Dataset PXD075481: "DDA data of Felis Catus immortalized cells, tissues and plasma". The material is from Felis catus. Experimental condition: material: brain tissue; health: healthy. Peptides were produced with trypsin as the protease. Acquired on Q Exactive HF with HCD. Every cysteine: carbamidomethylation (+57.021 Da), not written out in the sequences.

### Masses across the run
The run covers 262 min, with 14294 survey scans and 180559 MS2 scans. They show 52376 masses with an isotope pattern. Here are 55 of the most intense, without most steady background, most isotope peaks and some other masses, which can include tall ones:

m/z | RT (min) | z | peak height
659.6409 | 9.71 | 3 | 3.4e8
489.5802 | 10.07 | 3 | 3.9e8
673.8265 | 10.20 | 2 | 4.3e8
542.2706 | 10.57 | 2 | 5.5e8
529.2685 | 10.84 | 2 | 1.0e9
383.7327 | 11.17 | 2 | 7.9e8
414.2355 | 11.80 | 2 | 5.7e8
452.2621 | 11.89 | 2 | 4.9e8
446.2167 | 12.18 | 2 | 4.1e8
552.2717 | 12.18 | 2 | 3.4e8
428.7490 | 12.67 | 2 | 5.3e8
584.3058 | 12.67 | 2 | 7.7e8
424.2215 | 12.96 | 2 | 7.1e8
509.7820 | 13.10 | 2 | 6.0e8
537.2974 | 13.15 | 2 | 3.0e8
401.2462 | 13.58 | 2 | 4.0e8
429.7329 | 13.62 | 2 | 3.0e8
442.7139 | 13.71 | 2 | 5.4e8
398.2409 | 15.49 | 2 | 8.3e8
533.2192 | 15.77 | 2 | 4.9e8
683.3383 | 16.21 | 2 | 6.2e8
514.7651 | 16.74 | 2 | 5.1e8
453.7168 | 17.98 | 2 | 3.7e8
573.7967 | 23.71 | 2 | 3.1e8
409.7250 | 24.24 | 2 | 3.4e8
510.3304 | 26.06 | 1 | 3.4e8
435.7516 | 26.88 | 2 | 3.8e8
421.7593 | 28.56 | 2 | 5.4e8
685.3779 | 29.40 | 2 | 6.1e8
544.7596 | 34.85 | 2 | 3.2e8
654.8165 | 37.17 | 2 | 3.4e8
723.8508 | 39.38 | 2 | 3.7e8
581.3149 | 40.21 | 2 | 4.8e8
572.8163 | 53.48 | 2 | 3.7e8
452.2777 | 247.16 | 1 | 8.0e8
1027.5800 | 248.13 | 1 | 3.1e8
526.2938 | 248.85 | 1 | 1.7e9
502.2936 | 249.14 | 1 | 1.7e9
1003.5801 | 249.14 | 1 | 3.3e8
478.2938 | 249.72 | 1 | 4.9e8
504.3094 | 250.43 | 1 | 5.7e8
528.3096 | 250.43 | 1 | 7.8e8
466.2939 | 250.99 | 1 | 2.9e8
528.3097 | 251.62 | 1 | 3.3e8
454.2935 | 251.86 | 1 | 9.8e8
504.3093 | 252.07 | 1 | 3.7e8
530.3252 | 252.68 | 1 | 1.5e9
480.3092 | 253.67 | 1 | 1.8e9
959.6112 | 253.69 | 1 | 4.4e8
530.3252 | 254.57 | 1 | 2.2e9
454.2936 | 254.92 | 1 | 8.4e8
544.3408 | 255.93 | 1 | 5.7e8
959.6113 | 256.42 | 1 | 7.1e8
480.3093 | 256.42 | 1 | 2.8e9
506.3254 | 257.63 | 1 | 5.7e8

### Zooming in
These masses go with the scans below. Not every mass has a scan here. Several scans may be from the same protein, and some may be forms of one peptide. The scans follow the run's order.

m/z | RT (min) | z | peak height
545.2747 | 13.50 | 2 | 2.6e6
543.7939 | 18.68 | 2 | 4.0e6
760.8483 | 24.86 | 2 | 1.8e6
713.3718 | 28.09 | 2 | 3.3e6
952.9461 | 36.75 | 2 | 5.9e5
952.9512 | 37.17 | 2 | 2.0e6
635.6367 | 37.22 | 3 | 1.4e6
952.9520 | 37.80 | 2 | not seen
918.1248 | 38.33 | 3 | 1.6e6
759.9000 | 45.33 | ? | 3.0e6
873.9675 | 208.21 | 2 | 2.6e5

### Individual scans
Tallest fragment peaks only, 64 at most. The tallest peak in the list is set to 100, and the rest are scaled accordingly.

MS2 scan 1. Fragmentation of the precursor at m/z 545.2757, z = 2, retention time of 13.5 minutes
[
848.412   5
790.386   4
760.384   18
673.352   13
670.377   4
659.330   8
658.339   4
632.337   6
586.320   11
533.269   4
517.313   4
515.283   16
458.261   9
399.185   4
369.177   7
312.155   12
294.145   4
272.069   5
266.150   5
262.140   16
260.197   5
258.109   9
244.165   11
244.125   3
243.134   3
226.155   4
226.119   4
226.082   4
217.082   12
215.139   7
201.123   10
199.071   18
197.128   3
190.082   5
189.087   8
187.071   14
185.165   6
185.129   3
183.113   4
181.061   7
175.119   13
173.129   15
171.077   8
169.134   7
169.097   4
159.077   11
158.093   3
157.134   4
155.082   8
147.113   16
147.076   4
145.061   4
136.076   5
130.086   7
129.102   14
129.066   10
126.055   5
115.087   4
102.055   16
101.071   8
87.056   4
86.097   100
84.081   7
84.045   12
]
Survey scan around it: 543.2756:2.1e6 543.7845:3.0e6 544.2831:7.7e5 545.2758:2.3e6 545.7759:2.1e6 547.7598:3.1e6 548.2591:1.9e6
Assignment: ESLSSAGPVDK
Confidence: firm
Also possible: none
Protein: MAP7 domain containing 1 (MAP7D1, A0ABI7YBN2)
Fragment ions: 147.11 (y1); 262.14 (y2); 458.26 (y4); 515.28 (y5); 586.32 (y6); 673.35 (y7); 760.38 (y8); 217.08 (b2); 129.10 (y1-H2O); 130.09 (y1-NH3); 199.07 (b2-H2O); 312.16 (b3-H2O); 399.19 (b4-H2O); 102.06 (a1); 189.09 (a2); 101.07 (internal-AG-CO); 129.07 (internal-AG); 155.08 (internal-GP); 159.08 (internal-SA); 169.13 (internal-PV-CO); 173.13 (internal-SL-CO); 183.11 (internal-SL-H2O); 197.13 (internal-PV); 201.12 (internal-SL); 226.12 (internal-AGP); 369.18 (internal-GPVD); 84.05 (imm(E-H2O)); 84.08 (imm(K-NH3)); 86.10 (imm(L/I))

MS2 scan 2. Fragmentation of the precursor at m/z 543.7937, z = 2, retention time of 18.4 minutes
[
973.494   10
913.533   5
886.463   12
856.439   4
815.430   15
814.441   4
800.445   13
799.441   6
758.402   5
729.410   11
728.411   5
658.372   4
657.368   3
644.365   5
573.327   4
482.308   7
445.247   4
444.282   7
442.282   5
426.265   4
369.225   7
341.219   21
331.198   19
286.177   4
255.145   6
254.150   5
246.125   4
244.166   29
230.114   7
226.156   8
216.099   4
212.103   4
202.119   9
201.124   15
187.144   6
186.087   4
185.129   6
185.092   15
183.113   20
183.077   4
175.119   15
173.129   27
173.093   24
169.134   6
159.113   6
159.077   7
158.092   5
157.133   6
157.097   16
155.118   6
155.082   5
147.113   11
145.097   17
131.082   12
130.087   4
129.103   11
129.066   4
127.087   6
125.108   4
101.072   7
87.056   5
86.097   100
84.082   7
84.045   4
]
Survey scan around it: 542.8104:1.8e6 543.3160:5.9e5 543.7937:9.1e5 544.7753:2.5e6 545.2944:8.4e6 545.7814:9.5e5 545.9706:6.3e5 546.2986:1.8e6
Assignment: LSAGNAELSPK
Confidence: firm
Also possible: none
Protein: MAP7 domain containing 1 (MAP7D1, A0ABI7YBN2)
Fragment ions: 147.11 (y1); 244.17 (y2); 331.20 (y3); 444.28 (y4); 573.33 (y5); 644.37 (y6); 758.40 (y7); 815.43 (y8); 886.46 (y9); 973.49 (y10); 201.12 (b2); 129.10 (y1-H2O); 130.09 (y1-NH3); 226.16 (y2-H2O); 183.11 (b2-H2O); 254.15 (b3-H2O); 173.13 (a2); 101.07 (internal-AG-CO); 129.07 (internal-AG); 131.08 (internal-SA-CO); 157.10 (internal-SP-CO); 158.09 (internal-NA-CO); 159.08 (internal-SA); 185.09 (internal-SP); 186.09 (internal-NA); 216.10 (internal-SAG); 84.05 (imm(E-H2O)); 84.08 (imm(K-NH3)); 86.10 (imm(L/I)); 87.06 (imm(N))

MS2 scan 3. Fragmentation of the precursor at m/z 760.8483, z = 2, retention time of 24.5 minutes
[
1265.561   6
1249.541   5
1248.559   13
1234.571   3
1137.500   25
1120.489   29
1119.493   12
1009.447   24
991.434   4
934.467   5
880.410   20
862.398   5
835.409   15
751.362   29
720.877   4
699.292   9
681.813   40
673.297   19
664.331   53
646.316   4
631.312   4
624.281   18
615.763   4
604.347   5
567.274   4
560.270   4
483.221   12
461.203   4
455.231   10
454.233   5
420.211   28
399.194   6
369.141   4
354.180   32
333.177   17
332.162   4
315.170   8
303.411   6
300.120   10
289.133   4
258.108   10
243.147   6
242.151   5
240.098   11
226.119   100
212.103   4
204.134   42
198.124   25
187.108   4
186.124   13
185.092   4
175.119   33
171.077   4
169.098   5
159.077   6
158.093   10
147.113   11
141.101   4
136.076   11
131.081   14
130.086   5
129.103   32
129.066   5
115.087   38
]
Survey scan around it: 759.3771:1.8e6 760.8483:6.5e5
Assignment: SAPQQEESPFSEGK
Confidence: firm
Also possible: none
Protein: MAP7 domain containing 1 (MAP7D1, A0ABI7YBN2)
Fragment ions: 147.11 (y1); 204.13 (y2); 333.18 (y3); 420.21 (y4); 567.27 (y5); 664.33 (y6); 751.36 (y7); 880.41 (y8); 1009.45 (y9); 1137.50 (y10); 1265.56 (y11); 681.81 (y12(2+)); 159.08 (b2); 129.10 (y1-H2O); 130.09 (y1-NH3); 186.12 (y2-H2O); 187.11 (y2-NH3); 315.17 (y3-H2O); 646.32 (y6-H2O); 862.40 (y8-H2O); 991.43 (y9-H2O); 1119.49 (y10-H2O); 1120.49 (y10-NH3); 624.28 (y11-H2O(2+)); 673.30 (y12-NH3(2+)); 131.08 (a2); 141.10 (internal-AP-CO); 169.10 (internal-AP); 185.09 (internal-SP); 198.12 (internal-PQ-CO); 226.12 (internal-PQ); 240.10 (internal-QE-H2O); 258.11 (internal-QE); 332.16 (internal-SPF); 354.18 (internal-PQQ); 461.20 (internal-ESPF); 483.22 (internal-PQQE); 699.29 (internal-PQQEES)

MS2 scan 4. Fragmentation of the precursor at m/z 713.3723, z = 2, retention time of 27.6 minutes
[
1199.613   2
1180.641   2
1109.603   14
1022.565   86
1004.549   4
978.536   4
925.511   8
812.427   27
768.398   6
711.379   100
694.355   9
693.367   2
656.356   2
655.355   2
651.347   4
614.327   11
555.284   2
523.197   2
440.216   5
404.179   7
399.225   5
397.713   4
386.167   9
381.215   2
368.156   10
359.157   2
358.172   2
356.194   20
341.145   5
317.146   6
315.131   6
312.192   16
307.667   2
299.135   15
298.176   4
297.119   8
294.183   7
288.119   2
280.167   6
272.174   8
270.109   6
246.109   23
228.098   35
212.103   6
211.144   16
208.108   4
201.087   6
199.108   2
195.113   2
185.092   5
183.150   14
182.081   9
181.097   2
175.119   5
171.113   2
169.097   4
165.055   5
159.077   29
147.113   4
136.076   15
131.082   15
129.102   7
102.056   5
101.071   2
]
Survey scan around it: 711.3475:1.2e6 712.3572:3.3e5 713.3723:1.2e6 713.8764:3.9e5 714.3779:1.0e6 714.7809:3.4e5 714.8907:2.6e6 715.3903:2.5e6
Assignment: SASASPLTPPSSAPR
Confidence: firm
Also possible: none
Protein: MAP7 domain containing 1 (MAP7D1, A0ABI7YBN2)
Fragment ions: 175.12 (y1); 272.17 (y2); 614.33 (y6); 711.38 (y7); 356.19 (y7(2+)); 925.51 (y9); 1022.57 (y10); 1109.60 (y11); 1180.64 (y12); 159.08 (b2); 246.11 (b3); 317.15 (b4); 404.18 (b5); 693.37 (y7-H2O); 694.36 (y7-NH3); 397.71 (y8-H2O(2+)); 1004.55 (y10-H2O); 228.10 (b3-H2O); 299.14 (b4-H2O); 386.17 (b5-H2O); 131.08 (a2); 169.10 (internal-AP); 171.11 (internal-TP-CO); 181.10 (internal-TP-H2O); 183.15 (internal-PL-CO); 185.09 (internal-SP); 195.11 (internal-PP); 199.11 (internal-TP); 211.14 (internal-PL); 280.17 (internal-SPL-H2O); 294.18 (internal-PLT-H2O); 298.18 (internal-SPL); 312.19 (internal-PLT); 399.23 (internal-SPLT); 440.22 (internal-PPSSA)

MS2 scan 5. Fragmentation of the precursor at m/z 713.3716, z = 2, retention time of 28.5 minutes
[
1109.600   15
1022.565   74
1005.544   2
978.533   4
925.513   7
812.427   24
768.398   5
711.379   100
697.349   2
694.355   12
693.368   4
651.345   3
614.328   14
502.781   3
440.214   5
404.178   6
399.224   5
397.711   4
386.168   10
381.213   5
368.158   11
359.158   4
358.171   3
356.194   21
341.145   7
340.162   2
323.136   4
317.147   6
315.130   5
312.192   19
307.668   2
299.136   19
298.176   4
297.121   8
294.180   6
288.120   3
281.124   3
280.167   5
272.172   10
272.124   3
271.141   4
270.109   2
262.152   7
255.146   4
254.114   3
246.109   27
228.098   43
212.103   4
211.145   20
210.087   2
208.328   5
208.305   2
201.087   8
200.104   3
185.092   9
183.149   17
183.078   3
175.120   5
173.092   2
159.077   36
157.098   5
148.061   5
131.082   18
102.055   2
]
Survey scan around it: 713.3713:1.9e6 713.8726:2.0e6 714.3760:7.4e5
Same precursor as scan 4. Shared peaks include that scan's y1, y2, y6, y7, y7(2+), y9, y10 and y11.
Assignment: SASASPLTPPSSAPR
Confidence: firm
Also possible: none
Protein: MAP7 domain containing 1 (MAP7D1, A0ABI7YBN2)
Fragment ions: 175.12 (y1); 272.17 (y2); 614.33 (y6); 711.38 (y7); 356.19 (y7(2+)); 925.51 (y9); 1022.57 (y10); 1109.60 (y11); 159.08 (b2); 246.11 (b3); 317.15 (b4); 404.18 (b5); 255.15 (y2-NH3); 693.37 (y7-H2O); 694.36 (y7-NH3); 397.71 (y8-H2O(2+)); 1005.54 (y10-NH3); 502.78 (y10-H2O(2+)); 228.10 (b3-H2O); 299.14 (b4-H2O); 386.17 (b5-H2O); 697.35 (b8-H2O); 131.08 (a2); 157.10 (internal-SP-CO); 183.15 (internal-PL-CO); 185.09 (internal-SP); 211.15 (internal-PL); 254.11 (internal-PSS-H2O); 272.12 (internal-PSS); 280.17 (internal-SPL-H2O); 294.18 (internal-PLT-H2O); 298.18 (internal-SPL); 312.19 (internal-PLT); 399.22 (internal-SPLT); 440.21 (internal-PPSSA)

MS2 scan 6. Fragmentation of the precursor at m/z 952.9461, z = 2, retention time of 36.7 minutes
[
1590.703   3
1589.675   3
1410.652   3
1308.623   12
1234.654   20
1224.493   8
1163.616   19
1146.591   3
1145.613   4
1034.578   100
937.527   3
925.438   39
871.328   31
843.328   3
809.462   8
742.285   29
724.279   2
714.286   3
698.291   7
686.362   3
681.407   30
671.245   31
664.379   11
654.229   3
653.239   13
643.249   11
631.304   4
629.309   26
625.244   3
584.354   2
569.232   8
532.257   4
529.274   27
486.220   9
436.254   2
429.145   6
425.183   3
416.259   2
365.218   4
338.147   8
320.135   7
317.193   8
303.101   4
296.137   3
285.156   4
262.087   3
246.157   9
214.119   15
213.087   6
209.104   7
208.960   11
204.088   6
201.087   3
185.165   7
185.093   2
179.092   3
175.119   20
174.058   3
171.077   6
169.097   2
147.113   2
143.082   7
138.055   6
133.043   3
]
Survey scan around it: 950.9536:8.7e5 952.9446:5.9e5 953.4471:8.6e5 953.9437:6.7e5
Assignment: [Acetyl]-MESGSHAEPGAGAPPAVAAR
Confidence: firm
Also possible: none
Protein: MAP7 domain containing 1 (MAP7D1, A0ABI7YBN2)
Fragment ions: 175.12 (y1); 246.16 (y2); 317.19 (y3); 416.26 (y4); 584.35 (y6); 681.41 (y7); 809.46 (y9); 937.53 (y11); 1034.58 (y12); 1163.62 (y13); 1234.65 (y14); 686.36 (y15(2+)); 174.06 (b1); 303.10 (b2); 671.25 (b6); 742.29 (b7); 871.33 (b8); 1224.49 (b13); 664.38 (y7-NH3); 1145.61 (y13-H2O); 1146.59 (y13-NH3); 429.15 (b4-H2O); 653.24 (b6-H2O); 724.28 (b7-H2O); 643.25 (a6); 714.29 (a7); 843.33 (a8); 143.08 (internal-AA); 169.10 (internal-AP); 201.09 (internal-AE); 209.10 (internal-HA); 296.14 (internal-SHA); 320.14 (internal-HAE-H2O); 338.15 (internal-HAE); 365.22 (internal-PPAV); 436.25 (internal-PPAVA)

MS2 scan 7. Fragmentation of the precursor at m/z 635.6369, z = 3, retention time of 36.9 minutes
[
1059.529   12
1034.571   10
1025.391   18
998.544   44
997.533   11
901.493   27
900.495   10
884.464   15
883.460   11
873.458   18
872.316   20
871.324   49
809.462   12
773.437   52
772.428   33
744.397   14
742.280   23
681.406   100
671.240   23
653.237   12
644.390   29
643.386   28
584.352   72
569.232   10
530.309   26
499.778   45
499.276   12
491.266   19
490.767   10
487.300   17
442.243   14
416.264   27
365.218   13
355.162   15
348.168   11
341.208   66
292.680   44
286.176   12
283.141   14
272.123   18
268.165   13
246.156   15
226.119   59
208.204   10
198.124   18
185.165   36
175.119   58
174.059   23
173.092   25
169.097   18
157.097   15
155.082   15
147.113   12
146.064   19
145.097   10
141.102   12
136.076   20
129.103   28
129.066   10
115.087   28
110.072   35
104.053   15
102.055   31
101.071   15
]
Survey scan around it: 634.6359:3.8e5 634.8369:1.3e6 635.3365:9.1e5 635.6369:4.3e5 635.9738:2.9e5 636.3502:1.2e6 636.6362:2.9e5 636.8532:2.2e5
The same neutral mass as scan 6, at another charge and at about the same time. Shared peaks include that scan's b8, y1, y2, y4, y6, y7, y9 and y12.
Assignment: [Acetyl]-MESGSHAEPGAGAPPAVAAR
Confidence: firm
Also possible: none
Protein: MAP7 domain containing 1 (MAP7D1, A0ABI7YBN2)
Fragment ions: 175.12 (y1); 246.16 (y2); 416.26 (y4); 487.30 (y5); 584.35 (y6); 292.68 (y6(2+)); 681.41 (y7); 341.21 (y7(2+)); 809.46 (y9); 1034.57 (y12); 174.06 (b1); 671.24 (b6); 742.28 (b7); 871.32 (b8); 1025.39 (b10); 653.24 (b6-H2O); 146.06 (a1); 101.07 (internal-GA-CO); 129.07 (internal-GA); 141.10 (internal-AP-CO); 155.08 (internal-PG); 169.10 (internal-AP); 226.12 (internal-PGA); 268.17 (internal-PAV); 283.14 (internal-PGAG); 355.16 (internal-AEPG); 365.22 (internal-PPAV); 102.06 (imm(E)); 104.05 (imm(M)); 110.07 (imm(H))
Probable co-eluting peptide: VGDPQELNGIAR, charge 2, m/z 634.83; its peaks: 157.10 (b2); 272.12 (b3); 530.31 (y5); 643.39 (y6); 772.43 (y7); 900.50 (y8)

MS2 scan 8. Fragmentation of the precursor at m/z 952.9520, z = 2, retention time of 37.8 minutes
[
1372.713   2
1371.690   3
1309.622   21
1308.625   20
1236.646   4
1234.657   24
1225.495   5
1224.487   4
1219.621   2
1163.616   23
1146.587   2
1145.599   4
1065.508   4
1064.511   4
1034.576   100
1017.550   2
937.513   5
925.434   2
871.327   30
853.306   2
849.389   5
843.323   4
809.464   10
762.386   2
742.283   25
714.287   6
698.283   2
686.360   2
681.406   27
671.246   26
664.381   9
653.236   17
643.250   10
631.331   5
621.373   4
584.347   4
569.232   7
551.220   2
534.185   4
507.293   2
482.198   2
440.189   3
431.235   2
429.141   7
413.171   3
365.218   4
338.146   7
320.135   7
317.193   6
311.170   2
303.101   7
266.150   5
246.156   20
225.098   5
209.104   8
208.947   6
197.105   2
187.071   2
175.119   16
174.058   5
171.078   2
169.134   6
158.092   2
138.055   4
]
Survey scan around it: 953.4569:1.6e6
The same neutral mass as scan 7, at another charge. Recurring here: scan 7's b7, b8, y1, y2, y6, y7, y9 and y12.
Assignment: [Acetyl]-MESGSHAEPGAGAPPAVAAR
Confidence: firm
Also possible: none
Protein: MAP7 domain containing 1 (MAP7D1, A0ABI7YBN2)
Fragment ions: 175.12 (y1); 246.16 (y2); 317.19 (y3); 584.35 (y6); 681.41 (y7); 809.46 (y9); 937.51 (y11); 1034.58 (y12); 1163.62 (y13); 1234.66 (y14); 686.36 (y15(2+)); 174.06 (b1); 303.10 (b2); 534.19 (b5); 671.25 (b6); 742.28 (b7); 871.33 (b8); 1224.49 (b13); 158.09 (y1-NH3); 664.38 (y7-NH3); 1017.55 (y12-NH3); 1145.60 (y13-H2O); 1146.59 (y13-NH3); 429.14 (b4-H2O); 653.24 (b6-H2O); 643.25 (a6); 714.29 (a7); 197.11 (internal-SH-CO); 209.10 (internal-HA); 225.10 (internal-SH); 266.15 (internal-APP); 320.14 (internal-HAE-H2O); 338.15 (internal-HAE); 365.22 (internal-PPAV); 507.29 (internal-PPAVAA); 1225.50 (b13 13C)

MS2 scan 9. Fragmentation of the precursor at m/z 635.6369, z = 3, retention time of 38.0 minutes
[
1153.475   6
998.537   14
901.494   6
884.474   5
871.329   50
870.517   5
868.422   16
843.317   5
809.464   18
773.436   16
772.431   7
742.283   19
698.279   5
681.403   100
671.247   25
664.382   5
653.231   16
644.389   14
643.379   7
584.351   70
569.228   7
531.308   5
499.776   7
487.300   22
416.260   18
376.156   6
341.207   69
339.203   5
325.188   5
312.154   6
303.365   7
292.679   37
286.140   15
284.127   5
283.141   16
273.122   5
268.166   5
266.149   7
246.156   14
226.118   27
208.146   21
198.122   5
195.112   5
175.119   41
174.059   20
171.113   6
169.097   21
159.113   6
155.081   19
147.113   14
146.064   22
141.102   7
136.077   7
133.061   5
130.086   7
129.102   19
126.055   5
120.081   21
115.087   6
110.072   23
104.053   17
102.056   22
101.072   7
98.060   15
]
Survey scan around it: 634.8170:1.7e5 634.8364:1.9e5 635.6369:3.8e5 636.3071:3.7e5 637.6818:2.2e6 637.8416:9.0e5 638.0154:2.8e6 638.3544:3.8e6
The same precursor as scan 7. The peaks in common include that scan's y2, y4, y5, y6, y6(2+), y7, y7(2+) and y9.
Assignment: [Acetyl]-MESGSHAEPGAGAPPAVAAR
Confidence: firm
Also possible: none
Protein: MAP7 domain containing 1 (MAP7D1, A0ABI7YBN2)
Fragment ions: 175.12 (y1); 246.16 (y2); 416.26 (y4); 487.30 (y5); 584.35 (y6); 292.68 (y6(2+)); 681.40 (y7); 341.21 (y7(2+)); 809.46 (y9); 174.06 (b1); 671.25 (b6); 742.28 (b7); 871.33 (b8); 1153.48 (b12); 664.38 (y7-NH3); 653.23 (b6-H2O); 146.06 (a1); 141.10 (internal-AP-CO); 155.08 (internal-PG); 169.10 (internal-AP); 171.11 (internal-AV); 195.11 (internal-PP); 226.12 (internal-PGA); 266.15 (internal-APP); 268.17 (internal-PAV); 283.14 (internal-PGAG); 284.13 (internal-EPG); 339.20 (internal-PAVA); 102.06 (imm(E)); 104.05 (imm(M)); 110.07 (imm(H))

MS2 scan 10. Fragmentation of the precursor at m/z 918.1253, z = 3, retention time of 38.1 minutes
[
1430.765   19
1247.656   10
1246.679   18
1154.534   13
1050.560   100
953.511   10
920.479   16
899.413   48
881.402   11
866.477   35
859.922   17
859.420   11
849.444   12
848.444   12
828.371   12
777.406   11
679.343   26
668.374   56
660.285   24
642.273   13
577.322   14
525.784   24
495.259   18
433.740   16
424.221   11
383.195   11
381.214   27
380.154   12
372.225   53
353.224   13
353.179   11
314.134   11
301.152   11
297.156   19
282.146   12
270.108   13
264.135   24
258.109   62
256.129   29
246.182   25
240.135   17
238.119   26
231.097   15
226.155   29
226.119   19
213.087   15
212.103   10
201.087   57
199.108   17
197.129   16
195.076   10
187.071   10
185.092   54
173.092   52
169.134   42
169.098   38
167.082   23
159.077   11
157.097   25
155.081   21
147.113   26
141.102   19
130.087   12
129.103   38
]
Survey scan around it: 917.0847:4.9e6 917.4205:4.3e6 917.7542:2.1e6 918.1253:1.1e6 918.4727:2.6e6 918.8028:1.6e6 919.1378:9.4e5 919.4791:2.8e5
Assignment: TGDEKEPAAPASPAPSPVPSPTPAQPQK
Confidence: good
Also possible: none
Protein: MAP7 domain containing 1 (MAP7D1, A0ABI7YBN2)
Fragment ions: 147.11 (y1); 372.23 (y3); 668.37 (y6); 866.48 (y8); 433.74 (y8(2+)); 953.51 (y9); 1050.56 (y10); 525.78 (y10(2+)); 1246.68 (y12); 1430.77 (y14); 159.08 (b2); 660.29 (b6); 828.37 (b8); 899.41 (b9); 1154.53 (b12); 129.10 (y1-H2O); 130.09 (y1-NH3); 849.44 (y8-NH3); 642.27 (b6-H2O); 881.40 (b9-H2O); 238.12 (internal-PAS-H2O); 240.14 (internal-PAA); 256.13 (internal-PAS); 264.14 (internal-PSP-H2O); 282.15 (internal-PSP); 297.16 (internal-PAQ); 381.21 (internal-PSPV); 383.20 (internal-PSPT); 424.22 (internal-PASPA); 495.26 (internal-PTPAQ)

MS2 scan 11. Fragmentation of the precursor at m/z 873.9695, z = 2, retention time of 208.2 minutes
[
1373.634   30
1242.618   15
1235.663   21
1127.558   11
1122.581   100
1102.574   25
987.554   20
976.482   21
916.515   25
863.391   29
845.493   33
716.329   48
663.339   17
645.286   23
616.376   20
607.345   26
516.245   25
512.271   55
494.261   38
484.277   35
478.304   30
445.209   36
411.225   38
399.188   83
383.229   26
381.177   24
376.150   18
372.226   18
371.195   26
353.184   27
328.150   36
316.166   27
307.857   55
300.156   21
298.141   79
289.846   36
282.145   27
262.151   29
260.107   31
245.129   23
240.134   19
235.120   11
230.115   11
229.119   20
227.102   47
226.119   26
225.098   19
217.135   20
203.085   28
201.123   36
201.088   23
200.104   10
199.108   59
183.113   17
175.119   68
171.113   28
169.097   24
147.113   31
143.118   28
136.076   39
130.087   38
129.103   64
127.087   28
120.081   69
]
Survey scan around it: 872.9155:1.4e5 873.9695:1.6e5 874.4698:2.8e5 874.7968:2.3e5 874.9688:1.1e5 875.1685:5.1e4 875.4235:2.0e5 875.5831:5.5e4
Assignment: TPEALLPFAEAEAFLK
Confidence: firm
Also possible: none
Protein: MAP7 domain containing 1 (MAP7D1, A0ABI7YBN2)
Fragment ions: 147.11 (y1); 478.30 (y4); 607.35 (y5); 1122.58 (y10); 1235.66 (y11); 199.11 (b2); 328.15 (b3); 399.19 (b4); 512.27 (b5); 129.10 (y1-H2O); 130.09 (y1-NH3); 381.18 (b4-H2O); 494.26 (b5-H2O); 171.11 (a2); 300.16 (a3); 371.20 (a4); 484.28 (a5); 298.14 (internal-PEA); 316.17 (internal-PFA); 411.23 (internal-PEAL); 445.21 (internal-PFAE); 516.25 (internal-PFAEA); 645.29 (internal-PFAEAE); 120.08 (imm(F))

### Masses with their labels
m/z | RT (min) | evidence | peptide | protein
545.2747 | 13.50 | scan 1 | ESLSSAGPVDK | MAP7D1
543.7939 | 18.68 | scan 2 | LSAGNAELSPK | MAP7D1
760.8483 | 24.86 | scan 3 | SAPQQEESPFSEGK | MAP7D1
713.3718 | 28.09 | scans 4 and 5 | SASASPLTPPSSAPR | MAP7D1
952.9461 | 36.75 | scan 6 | [Acetyl]-MESGSHAEPGAGAPPAVAAR | MAP7D1
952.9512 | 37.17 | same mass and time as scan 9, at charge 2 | [Acetyl]-MESGSHAEPGAGAPPAVAAR | MAP7D1
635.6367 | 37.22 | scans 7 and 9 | [Acetyl]-MESGSHAEPGAGAPPAVAAR | MAP7D1
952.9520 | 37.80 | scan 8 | [Acetyl]-MESGSHAEPGAGAPPAVAAR | MAP7D1
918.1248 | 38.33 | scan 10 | TGDEKEPAAPASPAPSPVPSPTPAQPQK | MAP7D1
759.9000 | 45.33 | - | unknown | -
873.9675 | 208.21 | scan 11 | TPEALLPFAEAEAFLK | MAP7D1

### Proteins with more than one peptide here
- Scans 1, 2, 3, 4, 5, 6, 7, 8, 9, 10 and 11: 7 peptides of MAP7 domain containing 1 (MAP7D1, A0ABI7YBN2). These scans cover residues 1-20, 81-94, 366-380, 454-464, 518-528, 535-562 and 815-830 of its 843 residues.